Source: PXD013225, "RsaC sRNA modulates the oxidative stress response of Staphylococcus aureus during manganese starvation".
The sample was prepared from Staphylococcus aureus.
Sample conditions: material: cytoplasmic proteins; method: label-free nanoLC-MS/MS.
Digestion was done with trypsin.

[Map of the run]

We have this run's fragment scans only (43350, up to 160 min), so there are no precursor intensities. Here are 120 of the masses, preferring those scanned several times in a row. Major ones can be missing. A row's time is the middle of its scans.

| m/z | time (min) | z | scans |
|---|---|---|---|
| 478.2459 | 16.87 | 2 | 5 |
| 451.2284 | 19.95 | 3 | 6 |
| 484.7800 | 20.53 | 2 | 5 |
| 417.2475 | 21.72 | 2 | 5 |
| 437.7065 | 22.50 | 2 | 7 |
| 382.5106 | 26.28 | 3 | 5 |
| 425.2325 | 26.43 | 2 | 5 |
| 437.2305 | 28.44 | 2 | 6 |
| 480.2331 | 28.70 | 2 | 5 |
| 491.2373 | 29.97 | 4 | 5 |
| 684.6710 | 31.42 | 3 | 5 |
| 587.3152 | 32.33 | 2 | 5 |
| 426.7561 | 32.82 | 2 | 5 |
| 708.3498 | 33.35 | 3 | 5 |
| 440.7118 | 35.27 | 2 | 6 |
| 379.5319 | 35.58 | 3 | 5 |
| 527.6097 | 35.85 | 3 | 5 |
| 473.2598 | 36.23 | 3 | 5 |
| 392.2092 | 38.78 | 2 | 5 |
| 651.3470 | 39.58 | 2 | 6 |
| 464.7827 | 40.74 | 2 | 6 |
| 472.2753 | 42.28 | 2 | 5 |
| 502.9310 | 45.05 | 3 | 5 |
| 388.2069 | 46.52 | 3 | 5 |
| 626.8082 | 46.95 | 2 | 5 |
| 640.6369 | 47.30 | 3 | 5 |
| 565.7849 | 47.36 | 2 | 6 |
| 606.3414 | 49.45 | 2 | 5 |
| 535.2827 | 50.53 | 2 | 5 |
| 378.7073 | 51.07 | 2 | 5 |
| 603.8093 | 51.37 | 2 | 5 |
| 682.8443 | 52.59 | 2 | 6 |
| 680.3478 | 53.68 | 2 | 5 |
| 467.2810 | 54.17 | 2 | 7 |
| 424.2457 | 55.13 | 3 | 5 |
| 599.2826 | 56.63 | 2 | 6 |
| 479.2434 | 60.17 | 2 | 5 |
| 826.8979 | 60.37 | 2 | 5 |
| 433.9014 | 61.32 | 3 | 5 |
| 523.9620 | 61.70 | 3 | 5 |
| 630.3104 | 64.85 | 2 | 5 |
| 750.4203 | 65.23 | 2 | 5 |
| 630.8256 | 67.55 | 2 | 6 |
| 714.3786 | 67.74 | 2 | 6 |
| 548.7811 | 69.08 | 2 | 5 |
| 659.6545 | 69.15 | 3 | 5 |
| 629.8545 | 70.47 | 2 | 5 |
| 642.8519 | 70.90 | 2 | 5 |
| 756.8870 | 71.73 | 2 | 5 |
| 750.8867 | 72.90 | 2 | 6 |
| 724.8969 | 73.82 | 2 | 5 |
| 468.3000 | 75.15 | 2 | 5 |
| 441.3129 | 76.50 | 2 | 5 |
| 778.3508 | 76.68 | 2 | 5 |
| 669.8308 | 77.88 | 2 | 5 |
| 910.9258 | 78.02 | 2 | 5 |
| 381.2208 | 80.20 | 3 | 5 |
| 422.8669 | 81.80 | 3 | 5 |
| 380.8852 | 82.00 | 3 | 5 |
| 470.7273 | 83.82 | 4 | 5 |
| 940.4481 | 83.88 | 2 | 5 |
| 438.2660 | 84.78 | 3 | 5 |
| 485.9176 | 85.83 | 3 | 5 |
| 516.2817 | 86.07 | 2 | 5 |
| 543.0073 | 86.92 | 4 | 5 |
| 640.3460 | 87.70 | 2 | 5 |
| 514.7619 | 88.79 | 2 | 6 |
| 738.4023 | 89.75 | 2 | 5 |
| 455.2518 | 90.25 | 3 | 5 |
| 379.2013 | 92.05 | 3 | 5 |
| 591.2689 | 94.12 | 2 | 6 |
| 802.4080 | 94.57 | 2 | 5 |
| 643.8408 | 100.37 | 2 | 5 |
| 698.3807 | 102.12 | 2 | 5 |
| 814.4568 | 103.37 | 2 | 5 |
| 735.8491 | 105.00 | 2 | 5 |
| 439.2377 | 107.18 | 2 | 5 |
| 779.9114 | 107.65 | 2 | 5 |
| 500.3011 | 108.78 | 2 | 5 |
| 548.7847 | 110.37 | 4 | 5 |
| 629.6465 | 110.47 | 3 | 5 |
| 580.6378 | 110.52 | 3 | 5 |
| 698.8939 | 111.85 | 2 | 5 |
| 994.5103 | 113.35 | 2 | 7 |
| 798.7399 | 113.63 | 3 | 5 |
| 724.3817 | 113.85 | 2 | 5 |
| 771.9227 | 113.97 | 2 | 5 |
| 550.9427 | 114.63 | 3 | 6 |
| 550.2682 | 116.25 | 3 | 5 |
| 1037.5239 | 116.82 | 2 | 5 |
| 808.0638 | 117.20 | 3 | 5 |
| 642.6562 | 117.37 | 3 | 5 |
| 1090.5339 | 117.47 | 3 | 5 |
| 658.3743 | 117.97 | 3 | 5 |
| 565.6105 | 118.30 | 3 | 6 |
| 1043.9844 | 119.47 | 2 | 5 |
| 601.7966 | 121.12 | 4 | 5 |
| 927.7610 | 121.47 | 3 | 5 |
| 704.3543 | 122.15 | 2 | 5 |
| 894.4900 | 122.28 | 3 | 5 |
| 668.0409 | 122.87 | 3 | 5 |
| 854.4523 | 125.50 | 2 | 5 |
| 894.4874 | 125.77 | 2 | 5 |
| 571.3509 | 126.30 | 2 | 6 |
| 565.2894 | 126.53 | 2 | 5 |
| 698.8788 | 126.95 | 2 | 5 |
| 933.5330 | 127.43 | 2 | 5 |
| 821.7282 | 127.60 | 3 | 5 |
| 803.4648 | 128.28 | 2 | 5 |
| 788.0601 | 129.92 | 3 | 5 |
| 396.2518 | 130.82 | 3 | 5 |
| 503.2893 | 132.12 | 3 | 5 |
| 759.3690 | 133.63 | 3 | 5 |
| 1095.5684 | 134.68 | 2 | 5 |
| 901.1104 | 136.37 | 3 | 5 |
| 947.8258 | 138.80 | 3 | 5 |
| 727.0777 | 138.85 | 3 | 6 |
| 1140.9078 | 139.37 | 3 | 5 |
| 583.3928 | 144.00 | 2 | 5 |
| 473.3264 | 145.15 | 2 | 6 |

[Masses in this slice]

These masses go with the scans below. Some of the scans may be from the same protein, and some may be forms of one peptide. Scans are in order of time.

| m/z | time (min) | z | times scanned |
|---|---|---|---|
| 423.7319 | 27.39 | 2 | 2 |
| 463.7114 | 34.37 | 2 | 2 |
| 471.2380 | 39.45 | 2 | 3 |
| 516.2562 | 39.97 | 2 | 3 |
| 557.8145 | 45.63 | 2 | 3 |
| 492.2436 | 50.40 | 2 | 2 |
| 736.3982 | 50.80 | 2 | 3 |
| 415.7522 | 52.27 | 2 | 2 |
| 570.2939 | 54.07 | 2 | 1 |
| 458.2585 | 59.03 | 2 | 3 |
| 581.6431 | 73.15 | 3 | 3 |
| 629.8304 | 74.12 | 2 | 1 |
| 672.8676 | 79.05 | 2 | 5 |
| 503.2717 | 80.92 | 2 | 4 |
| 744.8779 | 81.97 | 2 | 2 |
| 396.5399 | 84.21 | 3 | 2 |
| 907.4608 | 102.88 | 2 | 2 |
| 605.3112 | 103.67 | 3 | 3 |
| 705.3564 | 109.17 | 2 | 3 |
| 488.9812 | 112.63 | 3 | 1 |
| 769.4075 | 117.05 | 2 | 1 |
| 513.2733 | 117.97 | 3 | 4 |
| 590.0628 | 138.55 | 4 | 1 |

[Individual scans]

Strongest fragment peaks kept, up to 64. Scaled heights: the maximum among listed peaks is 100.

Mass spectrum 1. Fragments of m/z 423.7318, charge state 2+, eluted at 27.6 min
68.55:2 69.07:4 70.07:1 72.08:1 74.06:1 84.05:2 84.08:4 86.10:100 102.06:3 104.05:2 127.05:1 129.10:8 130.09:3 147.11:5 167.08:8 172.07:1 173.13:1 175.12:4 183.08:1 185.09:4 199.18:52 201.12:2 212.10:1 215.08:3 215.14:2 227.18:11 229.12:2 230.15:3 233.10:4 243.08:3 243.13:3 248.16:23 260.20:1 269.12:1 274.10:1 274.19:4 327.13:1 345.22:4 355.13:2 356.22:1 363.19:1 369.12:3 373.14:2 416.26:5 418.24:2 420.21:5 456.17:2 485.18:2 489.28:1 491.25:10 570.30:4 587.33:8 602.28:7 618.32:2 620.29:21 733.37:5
First choice: IIEAGDTK (prob. 99%)
Source protein: DNA-directed RNA polymerase subunit beta' (rpoC, P60284)
Annotation:
| m/z | ion |
|---|---|
| 74.06 | imm T |
| 84.05 | imm E-H2O |
| 84.08 | imm K-NH3 |
| 86.10 | imm L/I |
| 102.06 | imm E |
| 129.10 | y1-H2O |
| 130.09 | y1-NH3 |
| 147.11 | y1 |
| 199.18 | a2 |
| 215.14 | internal-IE-CO |
| 227.18 | b2 |
| 230.15 | y2-H2O |
| 243.13 | internal-IE |
| 248.16 | y2 |
| 274.10 | internal-GDT |
| 356.22 | b3 |
| 363.19 | y3 |
| 373.14 | internal-EAGD |
| 420.21 | y4 |
| 491.25 | y5 |
| 602.28 | y6-H2O |
| 620.29 | y6 |
| 733.37 | y7 |

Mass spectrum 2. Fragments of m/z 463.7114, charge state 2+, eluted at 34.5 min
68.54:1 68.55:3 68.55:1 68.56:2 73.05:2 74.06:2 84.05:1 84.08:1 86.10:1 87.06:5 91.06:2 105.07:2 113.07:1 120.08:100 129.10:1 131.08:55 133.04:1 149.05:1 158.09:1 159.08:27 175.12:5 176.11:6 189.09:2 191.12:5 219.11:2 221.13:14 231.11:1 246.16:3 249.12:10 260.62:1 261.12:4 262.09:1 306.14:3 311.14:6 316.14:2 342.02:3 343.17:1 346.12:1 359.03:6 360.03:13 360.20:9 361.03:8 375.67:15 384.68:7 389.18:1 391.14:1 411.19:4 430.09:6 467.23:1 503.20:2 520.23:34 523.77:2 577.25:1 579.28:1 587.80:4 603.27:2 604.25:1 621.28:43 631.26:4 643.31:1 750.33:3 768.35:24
First choice: SAFTC[Carbamidomethyl]NAR (prob. 99%)
Source protein: DNA-directed RNA polymerase subunit beta' (rpoC, P60284)
Annotation:
| m/z | ion |
|---|---|
| 74.06 | imm T |
| 87.06 | imm N |
| 120.08 | imm F |
| 131.08 | a2 |
| 133.04 | imm C(cam) |
| 158.09 | y1-NH3 |
| 159.08 | b2 |
| 175.12 | y1 |
| 191.12 | internal-AF-CO |
| 219.11 | internal-AF |
| 221.13 | internal-FT-CO |
| 231.11 | internal-FT-H2O |
| 246.16 | y2 |
| 249.12 | internal-FT |
| 260.62 | y4++ |
| 262.09 | internal-TC[Carbamidomethyl] |
| 306.14 | b3 |
| 311.14 | y5++ |
| 343.17 | y3-NH3 |
| 346.12 | internal-C[Carbamidomethyl]NA |
| 360.20 | y3 |
| 375.67 | y6-H2O++ |
| 384.68 | y6++ |
| 389.18 | b4-H2O |
| 411.19 | y7-H2O++ |
| 503.20 | y4-NH3 |
| 520.23 | y4 |
| 603.27 | y5-H2O |
| 604.25 | y5-NH3 |
| 621.28 | y5 |
| 750.33 | y6-H2O |
| 768.35 | y6 |

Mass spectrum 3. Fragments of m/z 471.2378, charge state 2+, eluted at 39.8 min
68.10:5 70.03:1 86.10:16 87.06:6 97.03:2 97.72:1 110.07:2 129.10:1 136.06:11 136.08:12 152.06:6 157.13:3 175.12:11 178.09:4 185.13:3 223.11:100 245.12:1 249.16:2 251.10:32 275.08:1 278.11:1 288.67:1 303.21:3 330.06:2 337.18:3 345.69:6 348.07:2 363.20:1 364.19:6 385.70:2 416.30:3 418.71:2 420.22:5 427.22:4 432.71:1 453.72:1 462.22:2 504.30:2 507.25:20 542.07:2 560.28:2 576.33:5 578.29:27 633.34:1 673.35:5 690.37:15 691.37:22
First choice: SYLASGTSR (prob. 99%)
Source protein: DNA-directed RNA polymerase subunit beta' (rpoC, P60284)
Annotation:
| m/z | ion |
|---|---|
| 86.10 | imm L/I |
| 136.08 | imm Y |
| 157.13 | internal-LA-CO |
| 175.12 | y1 |
| 185.13 | internal-LA |
| 223.11 | a2 |
| 245.12 | y2-NH3 |
| 251.10 | b2 |
| 363.20 | y3 |
| 364.19 | b3 |
| 420.22 | y4 |
| 507.25 | y5 |
| 560.28 | y6-H2O |
| 578.29 | y6 |
| 691.37 | y7 |

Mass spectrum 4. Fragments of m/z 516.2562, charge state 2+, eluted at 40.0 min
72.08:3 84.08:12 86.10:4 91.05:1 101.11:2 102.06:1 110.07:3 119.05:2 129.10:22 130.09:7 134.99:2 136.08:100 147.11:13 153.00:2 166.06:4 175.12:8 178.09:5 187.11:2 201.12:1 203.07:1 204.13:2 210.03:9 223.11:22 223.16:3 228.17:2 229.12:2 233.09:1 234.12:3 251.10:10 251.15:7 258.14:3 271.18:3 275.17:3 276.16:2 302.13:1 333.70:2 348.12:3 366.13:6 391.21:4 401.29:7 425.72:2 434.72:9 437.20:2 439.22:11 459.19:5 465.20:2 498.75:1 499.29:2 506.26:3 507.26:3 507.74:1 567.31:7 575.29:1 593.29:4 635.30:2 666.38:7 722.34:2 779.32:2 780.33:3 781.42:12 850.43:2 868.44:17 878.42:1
First choice: YSDVKYEK (prob. 99%)
Source protein: DNA-directed RNA polymerase subunit beta' (rpoC, P60284)
Annotation:
| m/z | ion |
|---|---|
| 72.08 | imm V |
| 84.08 | imm K-NH3 |
| 101.11 | imm K |
| 102.06 | imm E |
| 129.10 | y1-H2O |
| 130.09 | y1-NH3 |
| 136.08 | imm Y |
| 147.11 | y1 |
| 203.07 | internal-SD |
| 223.11 | a2 |
| 228.17 | internal-VK |
| 233.09 | b2-H2O |
| 251.10 | b2 |
| 258.14 | y2-H2O |
| 276.16 | y2 |
| 302.13 | internal-SDV |
| 333.70 | y5++ |
| 348.12 | b3-H2O |
| 366.13 | b3 |
| 391.21 | y6++ |
| 425.72 | y7-H2O++ |
| 434.72 | y7++ |
| 437.20 | a4 |
| 439.22 | y3 |
| 465.20 | b4 |
| 506.26 | internal-DVKY |
| 507.26 | prec-H2O++ |
| 507.74 | prec-NH3++ |
| 567.31 | y4 |
| 575.29 | b5-H2O |
| 593.29 | b5 |
| 666.38 | y5 |
| 781.42 | y6 |
| 850.43 | y7-H2O |
| 868.44 | y7 |

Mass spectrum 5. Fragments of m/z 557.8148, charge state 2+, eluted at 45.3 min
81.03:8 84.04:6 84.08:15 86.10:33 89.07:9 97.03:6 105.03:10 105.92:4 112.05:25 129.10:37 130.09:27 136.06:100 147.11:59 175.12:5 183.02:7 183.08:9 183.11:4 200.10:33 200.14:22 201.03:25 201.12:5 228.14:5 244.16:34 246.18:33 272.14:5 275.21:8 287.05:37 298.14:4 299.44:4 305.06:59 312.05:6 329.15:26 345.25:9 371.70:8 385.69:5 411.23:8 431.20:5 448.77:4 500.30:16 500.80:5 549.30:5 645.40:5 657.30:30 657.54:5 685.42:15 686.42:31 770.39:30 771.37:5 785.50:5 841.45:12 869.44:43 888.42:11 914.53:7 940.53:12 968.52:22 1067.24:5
First choice: DRQQEIVVK (prob. 99%)
Source protein: DNA-directed RNA polymerase subunit beta' (rpoC, P60284)
Annotation:
| m/z | ion |
|---|---|
| 84.04 | imm E-H2O |
| 84.08 | imm K-NH3 |
| 86.10 | imm L/I |
| 129.10 | y1-H2O |
| 130.09 | y1-NH3 |
| 147.11 | y1 |
| 246.18 | y2 |
| 272.14 | b2 |
| 329.15 | b5++ |
| 345.25 | y3 |
| 385.69 | b6++ |
| 500.30 | y8++ |
| 549.30 | prec-NH3++ |
| 657.30 | b5 |
| 770.39 | b6 |
| 841.45 | a7 |
| 869.44 | b7 |
| 940.53 | a8 |
| 968.52 | b8 |

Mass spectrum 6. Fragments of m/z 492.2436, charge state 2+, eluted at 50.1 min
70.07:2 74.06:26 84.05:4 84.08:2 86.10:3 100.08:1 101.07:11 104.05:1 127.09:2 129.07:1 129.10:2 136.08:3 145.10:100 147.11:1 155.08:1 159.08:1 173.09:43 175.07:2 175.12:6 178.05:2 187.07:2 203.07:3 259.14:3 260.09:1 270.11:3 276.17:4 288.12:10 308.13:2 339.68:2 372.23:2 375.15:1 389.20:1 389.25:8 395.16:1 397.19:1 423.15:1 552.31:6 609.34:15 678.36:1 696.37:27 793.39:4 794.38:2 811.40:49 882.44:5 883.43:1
First choice: TADSGYLTR (prob. 99%)
Source protein: DNA-directed RNA polymerase subunit beta' (rpoC, P60284)
Annotation:
| m/z | ion |
|---|---|
| 74.06 | a1 |
| 86.10 | imm L/I |
| 136.08 | imm Y |
| 145.10 | a2 |
| 155.08 | b2-H2O |
| 159.08 | internal-AD-CO |
| 173.09 | b2 |
| 175.07 | internal-DS-CO |
| 175.12 | y1 |
| 187.07 | internal-AD |
| 203.07 | internal-DS |
| 259.14 | y2-NH3 |
| 260.09 | internal-DSG |
| 270.11 | b3-H2O |
| 276.17 | y2 |
| 288.12 | b3 |
| 308.13 | internal-SGY |
| 339.68 | y6-H2O++ |
| 372.23 | y3-NH3 |
| 375.15 | b4 |
| 389.25 | y3 |
| 397.19 | y7-H2O++ |
| 423.15 | internal-DSGY |
| 552.31 | y4 |
| 609.34 | y5 |
| 678.36 | y6-H2O |
| 696.37 | y6 |
| 793.39 | y7-H2O |
| 794.38 | y7-NH3 |
| 811.40 | y7 |
| 882.44 | y8 |

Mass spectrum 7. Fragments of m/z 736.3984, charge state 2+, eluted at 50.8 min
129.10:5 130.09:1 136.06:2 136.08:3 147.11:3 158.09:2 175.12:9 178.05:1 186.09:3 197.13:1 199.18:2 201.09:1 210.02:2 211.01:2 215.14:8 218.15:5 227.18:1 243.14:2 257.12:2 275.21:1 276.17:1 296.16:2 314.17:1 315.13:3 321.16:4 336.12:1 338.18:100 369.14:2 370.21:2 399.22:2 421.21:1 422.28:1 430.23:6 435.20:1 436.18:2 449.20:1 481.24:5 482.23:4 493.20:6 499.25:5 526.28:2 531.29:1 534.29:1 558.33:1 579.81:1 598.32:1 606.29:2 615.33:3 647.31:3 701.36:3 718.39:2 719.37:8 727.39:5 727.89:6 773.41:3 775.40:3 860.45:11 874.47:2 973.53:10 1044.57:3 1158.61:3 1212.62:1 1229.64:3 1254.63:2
First choice: QQEIVVKGANETR (prob. 98%)
Source protein: DNA-directed RNA polymerase subunit beta' (rpoC, P60284)
Annotation:
| m/z | ion |
|---|---|
| 158.09 | y1-NH3 |
| 175.12 | y1 |
| 257.12 | b2 |
| 276.17 | y2 |
| 315.13 | internal-ANE |
| 369.14 | b3-NH3 |
| 481.24 | b4-H2O |
| 482.23 | b4-NH3 |
| 499.25 | b4 |
| 534.29 | b10++ |
| 598.32 | b5 |
| 647.31 | y6 |
| 727.39 | prec-H2O++ |
| 727.89 | prec-NH3++ |
| 775.40 | y7 |
| 874.47 | y8 |
| 973.53 | y9 |
Likely interfering peptide: EIANAISTNKPDAK, 2+, precursor 736.39. Ions: y1 147.11, y2 218.15, b2 243.14, b3 314.17, y4 430.23, y5 558.33, y7 773.41, y8 860.45, y10 1044.57, y11 1158.61, y12 1229.64, b12 1254.63

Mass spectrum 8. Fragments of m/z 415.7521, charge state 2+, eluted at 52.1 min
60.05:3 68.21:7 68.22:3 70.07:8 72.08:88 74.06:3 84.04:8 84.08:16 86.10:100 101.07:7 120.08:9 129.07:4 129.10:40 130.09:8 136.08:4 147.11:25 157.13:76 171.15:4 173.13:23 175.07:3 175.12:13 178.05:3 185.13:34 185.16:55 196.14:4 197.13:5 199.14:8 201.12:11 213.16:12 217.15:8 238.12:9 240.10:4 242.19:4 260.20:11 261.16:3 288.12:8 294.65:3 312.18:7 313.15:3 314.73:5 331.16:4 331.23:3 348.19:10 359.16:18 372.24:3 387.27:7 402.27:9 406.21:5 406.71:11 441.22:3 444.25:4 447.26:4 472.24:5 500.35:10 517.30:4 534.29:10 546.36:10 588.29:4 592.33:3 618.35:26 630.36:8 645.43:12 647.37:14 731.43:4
First choice: VLTDAAIK (prob. 99%)
Source protein: DNA-directed RNA polymerase subunit beta' (rpoC, P60284)
Annotation:
| m/z | ion |
|---|---|
| 72.08 | imm V |
| 74.06 | imm T |
| 84.08 | imm K-NH3 |
| 86.10 | imm L/I |
| 129.10 | y1-H2O |
| 130.09 | y1-NH3 |
| 147.11 | y1 |
| 185.16 | a2 |
| 213.16 | b2 |
| 242.19 | y2-H2O |
| 260.20 | y2 |
| 288.12 | internal-TDA |
| 331.23 | y3 |
| 359.16 | internal-TDAA |
| 402.27 | y4 |
| 517.30 | y5 |
| 618.35 | y6 |
| 731.43 | y7 |
Likely interfering peptide: AILSVSNK, 2+, precursor 416.25. Ions: b2 185.13, y2 261.16, y3 348.19, y4 447.26, y5 534.29, y6 647.37

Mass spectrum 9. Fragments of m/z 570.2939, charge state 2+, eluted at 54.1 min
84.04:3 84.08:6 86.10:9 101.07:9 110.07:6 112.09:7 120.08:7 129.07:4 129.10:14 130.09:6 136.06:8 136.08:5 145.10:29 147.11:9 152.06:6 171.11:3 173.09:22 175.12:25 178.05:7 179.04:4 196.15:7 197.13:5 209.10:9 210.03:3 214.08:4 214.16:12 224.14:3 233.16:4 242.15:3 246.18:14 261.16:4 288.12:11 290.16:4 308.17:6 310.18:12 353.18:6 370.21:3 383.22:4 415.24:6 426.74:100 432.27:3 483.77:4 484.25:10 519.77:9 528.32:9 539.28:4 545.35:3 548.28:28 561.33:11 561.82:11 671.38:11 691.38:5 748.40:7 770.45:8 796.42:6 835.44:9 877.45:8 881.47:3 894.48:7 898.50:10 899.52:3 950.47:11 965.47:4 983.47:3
Relative to scan 6, this peptide measures about 156.10 Da heavier. Shared peaks include scan 6's b2, b3 and y1. Shifted by that mass: that scan's y2 to 432.27 (y3 here), y3 to 545.35 (y4 here).
First choice: TADSGYLTRR (prob. 99%)
Source protein: DNA-directed RNA polymerase subunit beta' (rpoC, P60284)
Annotation:
| m/z | ion |
|---|---|
| 86.10 | imm L/I |
| 112.09 | imm R-NH3 |
| 136.08 | imm Y |
| 145.10 | a2 |
| 173.09 | b2 |
| 175.12 | y1 |
| 288.12 | b3 |
| 383.22 | y6++ |
| 415.24 | y3-NH3 |
| 426.74 | y7++ |
| 432.27 | y3 |
| 484.25 | y8++ |
| 519.77 | y9++ |
| 528.32 | y4-NH3 |
| 545.35 | y4 |
| 691.38 | y5-NH3 |
| 748.40 | y6-NH3 |
| 835.44 | y7-NH3 |
| 950.47 | y8-NH3 |
| 965.47 | b9 |
Likely interfering peptide: QIQVGRPDVK, 2+, precursor 570.33. Ions: y1 147.11, b2 242.15, y2 246.18, b3 370.21, y6 671.38, y7 770.45, b8 894.48

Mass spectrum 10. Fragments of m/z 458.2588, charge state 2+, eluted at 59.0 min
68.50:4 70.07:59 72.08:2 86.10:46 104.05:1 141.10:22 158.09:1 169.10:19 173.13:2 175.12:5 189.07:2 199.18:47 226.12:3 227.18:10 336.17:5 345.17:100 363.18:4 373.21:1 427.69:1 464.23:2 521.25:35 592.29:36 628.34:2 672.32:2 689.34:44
First choice: LIPAGTGMR (prob. 99%)
Source protein: DNA-directed RNA polymerase subunit beta' (rpoC, P60284)
Annotation:
| m/z | ion |
|---|---|
| 70.07 | imm P |
| 86.10 | imm L/I |
| 104.05 | imm M |
| 141.10 | internal-PA-CO |
| 158.09 | y1-NH3 |
| 169.10 | internal-PA |
| 175.12 | y1 |
| 189.07 | internal-GM |
| 199.18 | a2 |
| 226.12 | internal-PAG |
| 227.18 | b2 |
| 336.17 | y7-H2O++ |
| 345.17 | y7++ |
| 363.18 | y3 |
| 464.23 | y4 |
| 521.25 | y5 |
| 592.29 | y6 |
| 672.32 | y7-NH3 |
| 689.34 | y7 |

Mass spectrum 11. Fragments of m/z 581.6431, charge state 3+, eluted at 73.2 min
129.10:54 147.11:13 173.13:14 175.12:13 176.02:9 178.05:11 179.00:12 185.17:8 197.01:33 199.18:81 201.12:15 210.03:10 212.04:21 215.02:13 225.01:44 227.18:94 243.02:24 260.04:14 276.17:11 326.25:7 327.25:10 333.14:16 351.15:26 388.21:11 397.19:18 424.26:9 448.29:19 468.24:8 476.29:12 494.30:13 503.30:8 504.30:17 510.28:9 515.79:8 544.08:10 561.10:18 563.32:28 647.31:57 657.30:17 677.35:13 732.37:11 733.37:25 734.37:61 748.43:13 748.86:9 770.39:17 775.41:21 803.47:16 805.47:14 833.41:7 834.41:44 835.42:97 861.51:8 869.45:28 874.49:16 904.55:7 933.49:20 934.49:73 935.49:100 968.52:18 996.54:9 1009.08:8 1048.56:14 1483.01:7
Compared with scan 7, this peptide measures about 271.13 Da heavier. Recurring here: scan 7's y1, y2, y6, y7 and y8. Moved by the same mass: scan 7's b4 to 770.39 (b6 here), b5 to 869.45 (b7 here).
First choice: DRQQEIVVKGANETR (prob. 99%)
Source protein: DNA-directed RNA polymerase subunit beta' (rpoC, P60284)
Annotation:
| m/z | ion |
|---|---|
| 175.12 | y1 |
| 276.17 | y2 |
| 388.21 | y7++ |
| 647.31 | y6 |
| 657.30 | b5 |
| 734.37 | b13++ |
| 770.39 | b6 |
| 775.41 | y7 |
| 869.45 | b7 |
| 874.49 | y8 |
| 968.52 | b8 |

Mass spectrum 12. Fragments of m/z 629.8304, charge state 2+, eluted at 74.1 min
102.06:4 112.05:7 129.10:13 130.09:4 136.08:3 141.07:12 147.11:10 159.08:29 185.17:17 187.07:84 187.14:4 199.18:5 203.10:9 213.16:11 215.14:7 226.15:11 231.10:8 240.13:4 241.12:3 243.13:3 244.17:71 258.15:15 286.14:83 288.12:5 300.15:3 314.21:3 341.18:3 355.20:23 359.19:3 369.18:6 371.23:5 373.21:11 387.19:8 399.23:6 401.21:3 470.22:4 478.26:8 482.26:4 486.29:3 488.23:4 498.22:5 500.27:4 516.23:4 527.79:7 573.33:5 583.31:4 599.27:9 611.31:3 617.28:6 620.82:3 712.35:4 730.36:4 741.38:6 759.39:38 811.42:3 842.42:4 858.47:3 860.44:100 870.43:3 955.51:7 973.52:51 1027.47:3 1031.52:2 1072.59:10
First choice: GEVLTEGSIEPK (prob. 99%)
Source protein: DNA-directed RNA polymerase subunit beta' (rpoC, P60284)
Annotation:
| m/z | ion |
|---|---|
| 102.06 | imm E |
| 129.10 | y1-H2O |
| 130.09 | y1-NH3 |
| 147.11 | y1 |
| 159.08 | a2 |
| 185.17 | internal-VL-CO |
| 187.07 | b2 |
| 187.14 | internal-LT-CO |
| 203.10 | internal-TE-CO |
| 213.16 | internal-VL |
| 215.14 | internal-LT |
| 226.15 | y2-H2O |
| 231.10 | internal-TE |
| 243.13 | internal-IE |
| 244.17 | y2 |
| 258.15 | a3 |
| 286.14 | b3 |
| 288.12 | internal-TEG |
| 314.21 | internal-VLT |
| 355.20 | y3-H2O |
| 371.23 | a4 |
| 373.21 | y3 |
| 387.19 | internal-EGSI |
| 399.23 | b4 |
| 401.21 | internal-LTEG |
| 478.26 | y9-H2O++ |
| 482.26 | b5-H2O |
| 486.29 | y4 |
| 500.27 | b5 |
| 527.79 | y10-H2O++ |
| 573.33 | y5 |
| 611.31 | b6-H2O |
| 620.82 | prec-H2O++ |
| 741.38 | y7-H2O |
| 759.39 | y7 |
| 842.42 | y8-H2O |
| 860.44 | y8 |
| 955.51 | y9-H2O |
| 973.52 | y9 |
| 1072.59 | y10 |

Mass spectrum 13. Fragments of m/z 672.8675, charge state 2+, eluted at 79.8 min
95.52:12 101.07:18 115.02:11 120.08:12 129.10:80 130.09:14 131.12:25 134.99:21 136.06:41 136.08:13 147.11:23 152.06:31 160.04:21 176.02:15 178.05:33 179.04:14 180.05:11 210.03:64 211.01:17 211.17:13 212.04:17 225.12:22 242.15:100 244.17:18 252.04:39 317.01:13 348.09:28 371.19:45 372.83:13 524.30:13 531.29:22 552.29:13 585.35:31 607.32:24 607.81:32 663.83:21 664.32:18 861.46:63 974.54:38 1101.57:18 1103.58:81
First choice: IQEIFEARNPK (prob. 99%)
Source protein: DNA-directed RNA polymerase subunit beta' (rpoC, P60284)
Annotation:
| m/z | ion |
|---|---|
| 101.07 | imm Q |
| 120.08 | imm F |
| 129.10 | y1-H2O |
| 130.09 | y1-NH3 |
| 147.11 | y1 |
| 225.12 | b2-NH3 |
| 242.15 | b2 |
| 244.17 | y2 |
| 371.19 | b3 |
| 552.29 | y9++ |
| 585.35 | y5 |
| 607.32 | y10-H2O++ |
| 607.81 | y10-NH3++ |
| 861.46 | y7 |
| 974.54 | y8 |
| 1101.57 | b9 |
| 1103.58 | y9 |

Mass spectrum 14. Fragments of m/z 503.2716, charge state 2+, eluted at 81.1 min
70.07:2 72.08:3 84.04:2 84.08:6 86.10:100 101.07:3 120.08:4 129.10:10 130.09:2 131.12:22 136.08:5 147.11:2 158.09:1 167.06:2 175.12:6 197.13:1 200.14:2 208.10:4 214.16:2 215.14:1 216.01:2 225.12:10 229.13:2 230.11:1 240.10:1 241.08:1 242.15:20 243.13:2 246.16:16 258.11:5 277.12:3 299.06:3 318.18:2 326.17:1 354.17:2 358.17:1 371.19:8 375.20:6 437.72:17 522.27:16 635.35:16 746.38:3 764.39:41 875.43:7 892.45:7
Compared with scan 13, this peptide measures about 339.19 Da lighter. The peaks in common include that scan's b2 and b3. Moved by the same mass: scan 13's y5 to 246.16 (y2 here), y7 to 522.27 (y4 here), y8 to 635.35 (y5 here), y9 to 764.39 (y6 here).
First choice: IQEIFEAR (prob. 99%)
Source protein: DNA-directed RNA polymerase subunit beta' (rpoC, P60284)
Annotation:
| m/z | ion |
|---|---|
| 84.04 | imm E-H2O |
| 86.10 | imm L/I |
| 101.07 | imm Q |
| 120.08 | imm F |
| 158.09 | y1-NH3 |
| 175.12 | y1 |
| 214.16 | a2 |
| 215.14 | internal-EI-CO |
| 225.12 | b2-NH3 |
| 229.13 | y2-NH3 |
| 230.11 | internal-QE-CO |
| 240.10 | internal-QE-H2O |
| 242.15 | b2 |
| 243.13 | internal-EI |
| 246.16 | y2 |
| 258.11 | internal-QE |
| 277.12 | internal-FE |
| 318.18 | y5++ |
| 354.17 | b3-NH3 |
| 358.17 | y3-NH3 |
| 371.19 | b3 |
| 375.20 | y3 |
| 437.72 | y7-H2O++ |
| 522.27 | y4 |
| 635.35 | y5 |
| 746.38 | y6-H2O |
| 764.39 | y6 |
| 875.43 | y7-NH3 |
| 892.45 | y7 |

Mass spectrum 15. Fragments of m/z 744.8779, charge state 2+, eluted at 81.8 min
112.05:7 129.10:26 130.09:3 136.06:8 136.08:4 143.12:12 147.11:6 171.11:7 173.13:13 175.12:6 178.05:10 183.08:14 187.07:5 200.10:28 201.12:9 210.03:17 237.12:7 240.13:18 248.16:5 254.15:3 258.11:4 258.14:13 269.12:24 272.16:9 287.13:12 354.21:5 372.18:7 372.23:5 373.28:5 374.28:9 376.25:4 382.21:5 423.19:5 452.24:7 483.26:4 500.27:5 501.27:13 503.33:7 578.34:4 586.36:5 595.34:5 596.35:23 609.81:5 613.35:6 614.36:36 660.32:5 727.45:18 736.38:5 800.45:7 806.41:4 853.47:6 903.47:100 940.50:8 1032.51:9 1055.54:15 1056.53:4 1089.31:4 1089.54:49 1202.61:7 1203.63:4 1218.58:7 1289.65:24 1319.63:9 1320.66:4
First choice: AQSIGEPGTQLTMR (prob. 99%)
Source protein: DNA-directed RNA polymerase subunit beta' (rpoC, P60284)
Annotation:
| m/z | ion |
|---|---|
| 143.12 | internal-IG-CO |
| 171.11 | internal-IG |
| 173.13 | internal-SI-CO |
| 175.12 | y1 |
| 183.08 | b2-NH3 |
| 187.07 | internal-GE |
| 200.10 | b2 |
| 201.12 | internal-SI |
| 240.13 | internal-SIG-H2O |
| 258.14 | internal-SIG |
| 269.12 | b3-H2O |
| 287.13 | b3 |
| 382.21 | b4-H2O |
| 452.24 | y8++ |
| 806.41 | y7 |
| 903.47 | y8 |
| 1032.51 | y9 |
| 1089.54 | y10 |
| 1202.61 | y11 |
| 1289.65 | y12 |

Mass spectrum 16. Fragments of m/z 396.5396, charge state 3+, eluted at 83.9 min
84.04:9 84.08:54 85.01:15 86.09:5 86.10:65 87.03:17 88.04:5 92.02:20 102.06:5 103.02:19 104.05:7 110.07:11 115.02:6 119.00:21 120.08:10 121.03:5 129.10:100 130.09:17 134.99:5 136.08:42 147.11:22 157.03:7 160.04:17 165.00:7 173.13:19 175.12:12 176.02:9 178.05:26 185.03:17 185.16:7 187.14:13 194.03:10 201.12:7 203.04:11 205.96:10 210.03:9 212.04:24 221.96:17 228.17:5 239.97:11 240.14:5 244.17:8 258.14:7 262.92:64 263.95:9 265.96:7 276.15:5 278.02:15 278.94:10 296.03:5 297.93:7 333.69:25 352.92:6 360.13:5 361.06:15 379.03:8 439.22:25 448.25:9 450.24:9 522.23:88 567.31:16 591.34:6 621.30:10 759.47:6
Relative to scan 4, this peptide measures about 156.10 Da heavier. Recurring here: that scan's y1, y2, y3, y4 and y5++. Shifted by that mass: that scan's b3 to 522.23 (b4 here), b4 to 621.30 (b5 here).
First choice: RYSDVKYEK (prob. 99%)
Source protein: DNA-directed RNA polymerase subunit beta' (rpoC, P60284)
Annotation:
| m/z | ion |
|---|---|
| 84.04 | imm E-H2O |
| 84.08 | imm K-NH3 |
| 88.04 | imm D |
| 102.06 | imm E |
| 129.10 | y1-H2O |
| 130.09 | y1-NH3 |
| 136.08 | imm Y |
| 147.11 | y1 |
| 258.14 | y2-H2O |
| 276.15 | y2 |
| 333.69 | y5++ |
| 439.22 | y3 |
| 522.23 | b4 |
| 567.31 | y4 |
| 621.30 | b5 |

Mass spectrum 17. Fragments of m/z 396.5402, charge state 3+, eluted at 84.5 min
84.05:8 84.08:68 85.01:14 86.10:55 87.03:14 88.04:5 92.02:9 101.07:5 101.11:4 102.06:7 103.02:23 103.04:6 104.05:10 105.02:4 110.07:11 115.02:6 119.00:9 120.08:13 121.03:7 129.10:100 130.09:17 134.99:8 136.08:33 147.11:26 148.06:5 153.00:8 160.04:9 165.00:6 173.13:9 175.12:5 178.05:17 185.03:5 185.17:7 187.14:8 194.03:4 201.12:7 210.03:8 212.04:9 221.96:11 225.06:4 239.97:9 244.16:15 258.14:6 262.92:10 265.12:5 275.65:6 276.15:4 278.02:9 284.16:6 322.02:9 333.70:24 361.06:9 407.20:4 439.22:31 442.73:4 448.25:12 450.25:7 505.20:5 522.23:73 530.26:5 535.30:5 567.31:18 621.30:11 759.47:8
Same precursor as scan 16. Shared peaks include scan 16's b4, b5, y1, y2, y3, y4 and y5++.
First choice: RYSDVKYEK (prob. 99%)
Source protein: DNA-directed RNA polymerase subunit beta' (rpoC, P60284)
Annotation:
| m/z | ion |
|---|---|
| 84.05 | imm E-H2O |
| 84.08 | imm K-NH3 |
| 88.04 | imm D |
| 101.11 | imm K |
| 102.06 | imm E |
| 129.10 | y1-H2O |
| 130.09 | y1-NH3 |
| 136.08 | imm Y |
| 147.11 | y1 |
| 258.14 | y2-H2O |
| 275.65 | y4-NH3++ |
| 276.15 | y2 |
| 284.16 | y4++ |
| 333.70 | y5++ |
| 407.20 | b3 |
| 439.22 | y3 |
| 505.20 | b4-NH3 |
| 522.23 | b4 |
| 567.31 | y4 |
| 621.30 | b5 |

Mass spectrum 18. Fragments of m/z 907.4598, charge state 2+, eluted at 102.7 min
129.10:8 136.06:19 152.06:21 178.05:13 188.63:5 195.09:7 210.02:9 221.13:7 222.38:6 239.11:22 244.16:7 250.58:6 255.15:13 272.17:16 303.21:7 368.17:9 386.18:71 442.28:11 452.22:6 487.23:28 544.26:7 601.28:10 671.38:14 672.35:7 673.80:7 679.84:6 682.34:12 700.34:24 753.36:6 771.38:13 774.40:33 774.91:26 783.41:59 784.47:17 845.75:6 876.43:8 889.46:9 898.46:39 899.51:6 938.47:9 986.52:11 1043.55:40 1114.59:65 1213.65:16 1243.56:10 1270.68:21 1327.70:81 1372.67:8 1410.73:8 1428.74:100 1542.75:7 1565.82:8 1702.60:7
First choice: TFHTGGVAGSDITQGLPR (prob. 99%)
Source protein: DNA-directed RNA polymerase subunit beta' (rpoC, P60284)
Annotation:
| m/z | ion |
|---|---|
| 221.13 | a2 |
| 239.11 | internal-HT |
| 255.15 | y2-NH3 |
| 272.17 | y2 |
| 368.17 | b3-H2O |
| 386.18 | b3 |
| 442.28 | y4 |
| 487.23 | b4 |
| 544.26 | b5 |
| 601.28 | b6 |
| 671.38 | y6 |
| 682.34 | b7-H2O |
| 700.34 | b7 |
| 753.36 | b8-H2O |
| 771.38 | b8 |
| 774.40 | y16-H2O++ |
| 783.41 | y16++ |
| 784.47 | y7 |
| 898.46 | prec-H2O++ |
| 899.51 | y8 |
| 986.52 | y9 |
| 1043.55 | y10 |
| 1114.59 | y11 |
| 1213.65 | y12 |
| 1270.68 | y13 |
| 1327.70 | y14 |
| 1410.73 | y15-H2O |
| 1428.74 | y15 |
| 1542.75 | b16 |
| 1565.82 | y16 |

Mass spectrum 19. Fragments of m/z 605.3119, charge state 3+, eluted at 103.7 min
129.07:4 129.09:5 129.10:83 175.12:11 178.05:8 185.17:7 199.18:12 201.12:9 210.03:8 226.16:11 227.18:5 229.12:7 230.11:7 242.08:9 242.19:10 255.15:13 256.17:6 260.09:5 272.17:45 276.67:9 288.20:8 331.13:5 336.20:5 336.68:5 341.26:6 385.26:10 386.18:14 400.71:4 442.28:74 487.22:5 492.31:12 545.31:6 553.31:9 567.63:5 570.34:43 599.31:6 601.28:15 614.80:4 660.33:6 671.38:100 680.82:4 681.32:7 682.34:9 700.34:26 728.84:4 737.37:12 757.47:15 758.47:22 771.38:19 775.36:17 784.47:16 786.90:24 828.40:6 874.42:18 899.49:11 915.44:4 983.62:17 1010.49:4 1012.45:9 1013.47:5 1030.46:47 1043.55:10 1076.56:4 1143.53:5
The same neutral mass as scan 18, in a different charge state. The peaks in common include that scan's b7, b8, y2, y4, y6, y7, y8 and y10.
First choice: TFHTGGVAGSDITQGLPR (prob. 99%)
Source protein: DNA-directed RNA polymerase subunit beta' (rpoC, P60284)
Annotation:
| m/z | ion |
|---|---|
| 129.07 | internal-AG |
| 175.12 | y1 |
| 201.12 | internal-DI-CO |
| 229.12 | internal-DI |
| 230.11 | internal-TQ |
| 242.08 | internal-GSD-H2O |
| 255.15 | y2-NH3 |
| 260.09 | internal-GSD |
| 272.17 | y2 |
| 331.13 | internal-AGSD |
| 336.20 | y6++ |
| 385.26 | y3 |
| 386.18 | b3 |
| 442.28 | y4 |
| 487.22 | b4 |
| 553.31 | y5-NH3 |
| 570.34 | y5 |
| 599.31 | prec-H2O+++ |
| 601.28 | b6 |
| 671.38 | y6 |
| 682.34 | b7-H2O |
| 700.34 | b7 |
| 771.38 | b8 |
| 784.47 | y7 |
| 828.40 | b9 |
| 899.49 | y8 |
| 915.44 | b10 |
| 1012.45 | b11-H2O |
| 1030.46 | b11 |
| 1043.55 | y10 |
| 1143.53 | b12 |

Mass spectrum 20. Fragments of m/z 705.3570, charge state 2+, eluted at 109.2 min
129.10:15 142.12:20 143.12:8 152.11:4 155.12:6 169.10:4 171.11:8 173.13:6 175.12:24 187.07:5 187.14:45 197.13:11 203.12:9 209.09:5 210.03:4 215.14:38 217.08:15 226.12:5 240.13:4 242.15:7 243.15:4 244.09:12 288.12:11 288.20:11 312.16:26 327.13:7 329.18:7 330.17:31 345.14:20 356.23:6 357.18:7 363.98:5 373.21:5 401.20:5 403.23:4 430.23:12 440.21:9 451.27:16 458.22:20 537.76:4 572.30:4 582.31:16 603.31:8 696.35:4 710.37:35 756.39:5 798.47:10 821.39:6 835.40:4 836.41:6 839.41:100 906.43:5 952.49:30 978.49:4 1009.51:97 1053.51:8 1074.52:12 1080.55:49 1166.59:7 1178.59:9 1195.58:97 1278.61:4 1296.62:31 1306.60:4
First choice: ITDAGIEQMYIR (prob. 99%)
Source protein: DNA-directed RNA polymerase subunit beta' (rpoC, P60284)
Annotation:
| m/z | ion |
|---|---|
| 143.12 | internal-GI-CO |
| 171.11 | internal-GI |
| 175.12 | y1 |
| 187.07 | internal-DA |
| 187.14 | a2 |
| 197.13 | b2-H2O |
| 215.14 | b2 |
| 217.08 | internal-TD |
| 242.15 | internal-AGI |
| 244.09 | internal-DAG |
| 288.12 | internal-TDA |
| 288.20 | y2 |
| 312.16 | b3-H2O |
| 330.17 | b3 |
| 345.14 | internal-TDAG |
| 357.18 | internal-DAGI |
| 373.21 | a4 |
| 401.20 | b4 |
| 430.23 | a5 |
| 440.21 | b5-H2O |
| 451.27 | y3 |
| 458.22 | b5 |
| 582.31 | y4 |
| 696.35 | prec-H2O++ |
| 710.37 | y5 |
| 821.39 | y6-H2O |
| 839.41 | y6 |
| 952.49 | y7 |
| 1009.51 | y8 |
| 1080.55 | y9 |
| 1195.58 | y10 |
| 1278.61 | y11-H2O |
| 1296.62 | y11 |
Likely interfering peptide: ILKDSGLAIEPAATMAEGAQK, 3+, precursor 705.38. Ions: y4 403.23, y6 603.31, b8 798.47, y8 835.40, y9 906.43, y11 1074.52

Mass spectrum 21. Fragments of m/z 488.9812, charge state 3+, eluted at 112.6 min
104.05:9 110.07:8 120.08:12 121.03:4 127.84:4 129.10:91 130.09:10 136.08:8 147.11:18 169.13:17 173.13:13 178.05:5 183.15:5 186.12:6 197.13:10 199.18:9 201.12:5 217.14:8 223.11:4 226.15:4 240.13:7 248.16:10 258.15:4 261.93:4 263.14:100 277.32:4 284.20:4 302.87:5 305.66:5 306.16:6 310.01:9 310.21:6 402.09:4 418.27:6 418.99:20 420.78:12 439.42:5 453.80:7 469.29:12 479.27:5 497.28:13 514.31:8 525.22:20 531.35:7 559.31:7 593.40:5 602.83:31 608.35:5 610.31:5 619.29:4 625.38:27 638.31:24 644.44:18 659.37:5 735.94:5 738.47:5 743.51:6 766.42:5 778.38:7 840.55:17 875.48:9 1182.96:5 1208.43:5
First choice: RPATAKPVLLGITK (prob. 99%)
Source protein: DNA-directed RNA polymerase subunit beta' (rpoC, P60284)
Annotation:
| m/z | ion |
|---|---|
| 129.10 | y1-H2O |
| 130.09 | y1-NH3 |
| 147.11 | y1 |
| 201.12 | y4-NH3++ |
| 248.16 | y2 |
| 310.21 | internal-PVL |
| 418.27 | y4 |
| 420.78 | y8++ |
| 469.29 | a5 |
| 479.27 | b5-H2O |
| 497.28 | b5 |
| 531.35 | y5 |
| 593.40 | internal-PVLLGI |
| 608.35 | b6-NH3 |
| 625.38 | b6 |
| 644.44 | y6 |
| 743.51 | y7 |
| 840.55 | y8 |

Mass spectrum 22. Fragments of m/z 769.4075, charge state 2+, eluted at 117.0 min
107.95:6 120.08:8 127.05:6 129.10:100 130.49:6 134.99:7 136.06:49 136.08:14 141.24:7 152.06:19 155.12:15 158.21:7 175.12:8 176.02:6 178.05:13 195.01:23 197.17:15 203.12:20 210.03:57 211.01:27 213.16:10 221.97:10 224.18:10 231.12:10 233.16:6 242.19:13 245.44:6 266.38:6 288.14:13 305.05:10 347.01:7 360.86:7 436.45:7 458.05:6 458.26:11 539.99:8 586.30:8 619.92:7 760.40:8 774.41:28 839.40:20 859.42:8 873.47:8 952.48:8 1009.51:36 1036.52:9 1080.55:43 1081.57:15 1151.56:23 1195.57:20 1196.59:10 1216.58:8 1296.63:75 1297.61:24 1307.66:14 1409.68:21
Compared with scan 20, this peptide measures about 128.10 Da heavier. Shared peaks include that scan's y1, y6, y7, y8, y9, y10 and y11. Shifted by that mass: scan 20's b3 to 458.26 (b4 here).
First choice: KITDAGIEQMYIR (prob. 99%)
Source protein: DNA-directed RNA polymerase subunit beta' (rpoC, P60284)
Annotation:
| m/z | ion |
|---|---|
| 136.08 | imm Y |
| 175.12 | y1 |
| 224.18 | b2-H2O |
| 242.19 | b2 |
| 458.26 | b4 |
| 760.40 | prec-H2O++ |
| 839.40 | y6 |
| 952.48 | y7 |
| 1009.51 | y8 |
| 1080.55 | y9 |
| 1195.57 | y10 |
| 1296.63 | y11 |
| 1409.68 | y12 |
Likely interfering peptide: VMGVDYVANITEAR, 2+, precursor 769.39. Ions: b2 231.12, b3 288.14, y7 774.41, y8 873.47, y10 1151.56, y12 1307.66

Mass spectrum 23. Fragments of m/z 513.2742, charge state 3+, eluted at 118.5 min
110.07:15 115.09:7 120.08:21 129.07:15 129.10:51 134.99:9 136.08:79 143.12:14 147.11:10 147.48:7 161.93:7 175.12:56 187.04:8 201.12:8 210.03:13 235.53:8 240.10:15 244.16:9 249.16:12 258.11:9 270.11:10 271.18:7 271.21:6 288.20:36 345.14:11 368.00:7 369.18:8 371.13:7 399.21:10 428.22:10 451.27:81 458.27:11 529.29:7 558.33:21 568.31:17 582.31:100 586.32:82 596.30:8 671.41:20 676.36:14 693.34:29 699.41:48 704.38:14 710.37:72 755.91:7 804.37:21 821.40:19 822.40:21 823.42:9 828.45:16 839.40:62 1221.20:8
Same neutral mass as scan 22, in a different charge state. The peaks in common include that scan's b4, y1 and y6.
First choice: KITDAGIEQMYIR (prob. 99%)
Source protein: DNA-directed RNA polymerase subunit beta' (rpoC, P60284)
Annotation:
| m/z | ion |
|---|---|
| 129.07 | internal-AG |
| 136.08 | imm Y |
| 175.12 | y1 |
| 240.10 | internal-EQ-H2O |
| 258.11 | internal-EQ |
| 271.18 | y2-NH3 |
| 288.20 | y2 |
| 345.14 | internal-TDAG |
| 428.22 | internal-GIEQ |
| 451.27 | y3 |
| 458.27 | b4 |
| 558.33 | a6 |
| 568.31 | b6-H2O |
| 582.31 | y4 |
| 586.32 | b6 |
| 671.41 | a7 |
| 693.34 | y5-NH3 |
| 699.41 | b7 |
| 710.37 | y5 |
| 821.40 | y6-H2O |
| 828.45 | b8 |
| 839.40 | y6 |

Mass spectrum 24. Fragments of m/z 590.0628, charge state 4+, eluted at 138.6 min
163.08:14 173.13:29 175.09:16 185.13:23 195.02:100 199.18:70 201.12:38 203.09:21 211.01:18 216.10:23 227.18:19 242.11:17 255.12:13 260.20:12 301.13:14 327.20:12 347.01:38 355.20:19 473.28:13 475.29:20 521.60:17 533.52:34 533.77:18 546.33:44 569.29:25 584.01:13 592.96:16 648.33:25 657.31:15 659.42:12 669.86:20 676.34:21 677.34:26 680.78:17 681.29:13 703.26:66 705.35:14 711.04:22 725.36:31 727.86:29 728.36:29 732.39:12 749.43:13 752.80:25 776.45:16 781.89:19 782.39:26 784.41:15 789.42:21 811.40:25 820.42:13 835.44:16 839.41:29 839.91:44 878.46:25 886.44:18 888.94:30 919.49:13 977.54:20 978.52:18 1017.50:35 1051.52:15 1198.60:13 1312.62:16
First choice: LLPGSLVDIHNFTDANREAFK (prob. 99%)
Source protein: DNA-directed RNA polymerase subunit beta' (rpoC, P60284)
Annotation:
| m/z | ion |
|---|---|
| 199.18 | a2 |
| 227.18 | b2 |
| 242.11 | internal-PGS |
| 355.20 | internal-LPGS |
| 521.60 | y13+++ |
| 533.52 | y19++++ |
| 533.77 | y19++++ M+1 |
| 569.29 | internal-PGSLVD |
| 592.96 | y15+++ |
| 711.04 | y19+++ |
| 725.36 | y12++ |
| 781.89 | y13++ |
| 782.39 | y13++ M+1 |
| 835.44 | y7 |
| 839.41 | y14++ |
| 839.91 | y14++ M+1 |
| 888.94 | y15++ |
| 1017.50 | y18++ |
| 1051.52 | y9 |
| 1198.60 | y10 |
| 1312.62 | y11 |

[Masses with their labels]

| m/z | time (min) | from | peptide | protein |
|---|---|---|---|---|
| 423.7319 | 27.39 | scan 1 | IIEAGDTK | rpoC |
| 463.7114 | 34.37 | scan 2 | SAFTC[Carbamidomethyl]NAR | rpoC |
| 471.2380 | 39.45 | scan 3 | SYLASGTSR | rpoC |
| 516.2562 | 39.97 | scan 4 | YSDVKYEK | rpoC |
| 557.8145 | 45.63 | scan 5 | DRQQEIVVK | rpoC |
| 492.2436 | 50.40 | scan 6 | TADSGYLTR | rpoC |
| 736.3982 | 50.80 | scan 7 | QQEIVVKGANETR | rpoC |
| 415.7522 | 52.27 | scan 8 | VLTDAAIK | rpoC |
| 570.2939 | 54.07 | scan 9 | TADSGYLTRR | rpoC |
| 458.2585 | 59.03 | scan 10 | LIPAGTGMR | rpoC |
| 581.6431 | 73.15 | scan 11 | DRQQEIVVKGANETR | rpoC |
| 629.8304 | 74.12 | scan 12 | GEVLTEGSIEPK | rpoC |
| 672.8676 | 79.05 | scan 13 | IQEIFEARNPK | rpoC |
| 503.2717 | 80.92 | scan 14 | IQEIFEAR | rpoC |
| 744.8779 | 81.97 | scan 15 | AQSIGEPGTQLTMR | rpoC |
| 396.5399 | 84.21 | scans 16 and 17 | RYSDVKYEK | rpoC |
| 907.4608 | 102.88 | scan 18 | TFHTGGVAGSDITQGLPR | rpoC |
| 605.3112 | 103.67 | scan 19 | TFHTGGVAGSDITQGLPR | rpoC |
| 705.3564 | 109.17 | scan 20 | ITDAGIEQMYIR | rpoC |
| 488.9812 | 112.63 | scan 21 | RPATAKPVLLGITK | rpoC |
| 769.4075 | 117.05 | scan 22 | KITDAGIEQMYIR | rpoC |
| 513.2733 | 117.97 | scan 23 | KITDAGIEQMYIR | rpoC |
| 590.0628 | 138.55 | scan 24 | LLPGSLVDIHNFTDANREAFK | rpoC |

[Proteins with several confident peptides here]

- Scans 1, 2, 3, 4, 5, 6, 7, 8, 9, 10, 11, 12, 13, 14, 15, 16, 17, 18, 19, 20, 21, 22, 23 and 24: 21 peptides of DNA-directed RNA polymerase subunit beta' (rpoC, P60284). These scans cover residues 798-807, 879-899, 928-970, 990-1013, 1025-1036, 1084-1112, 1116-1129, 1149-1156 and 1174-1191 of its 1207 residues.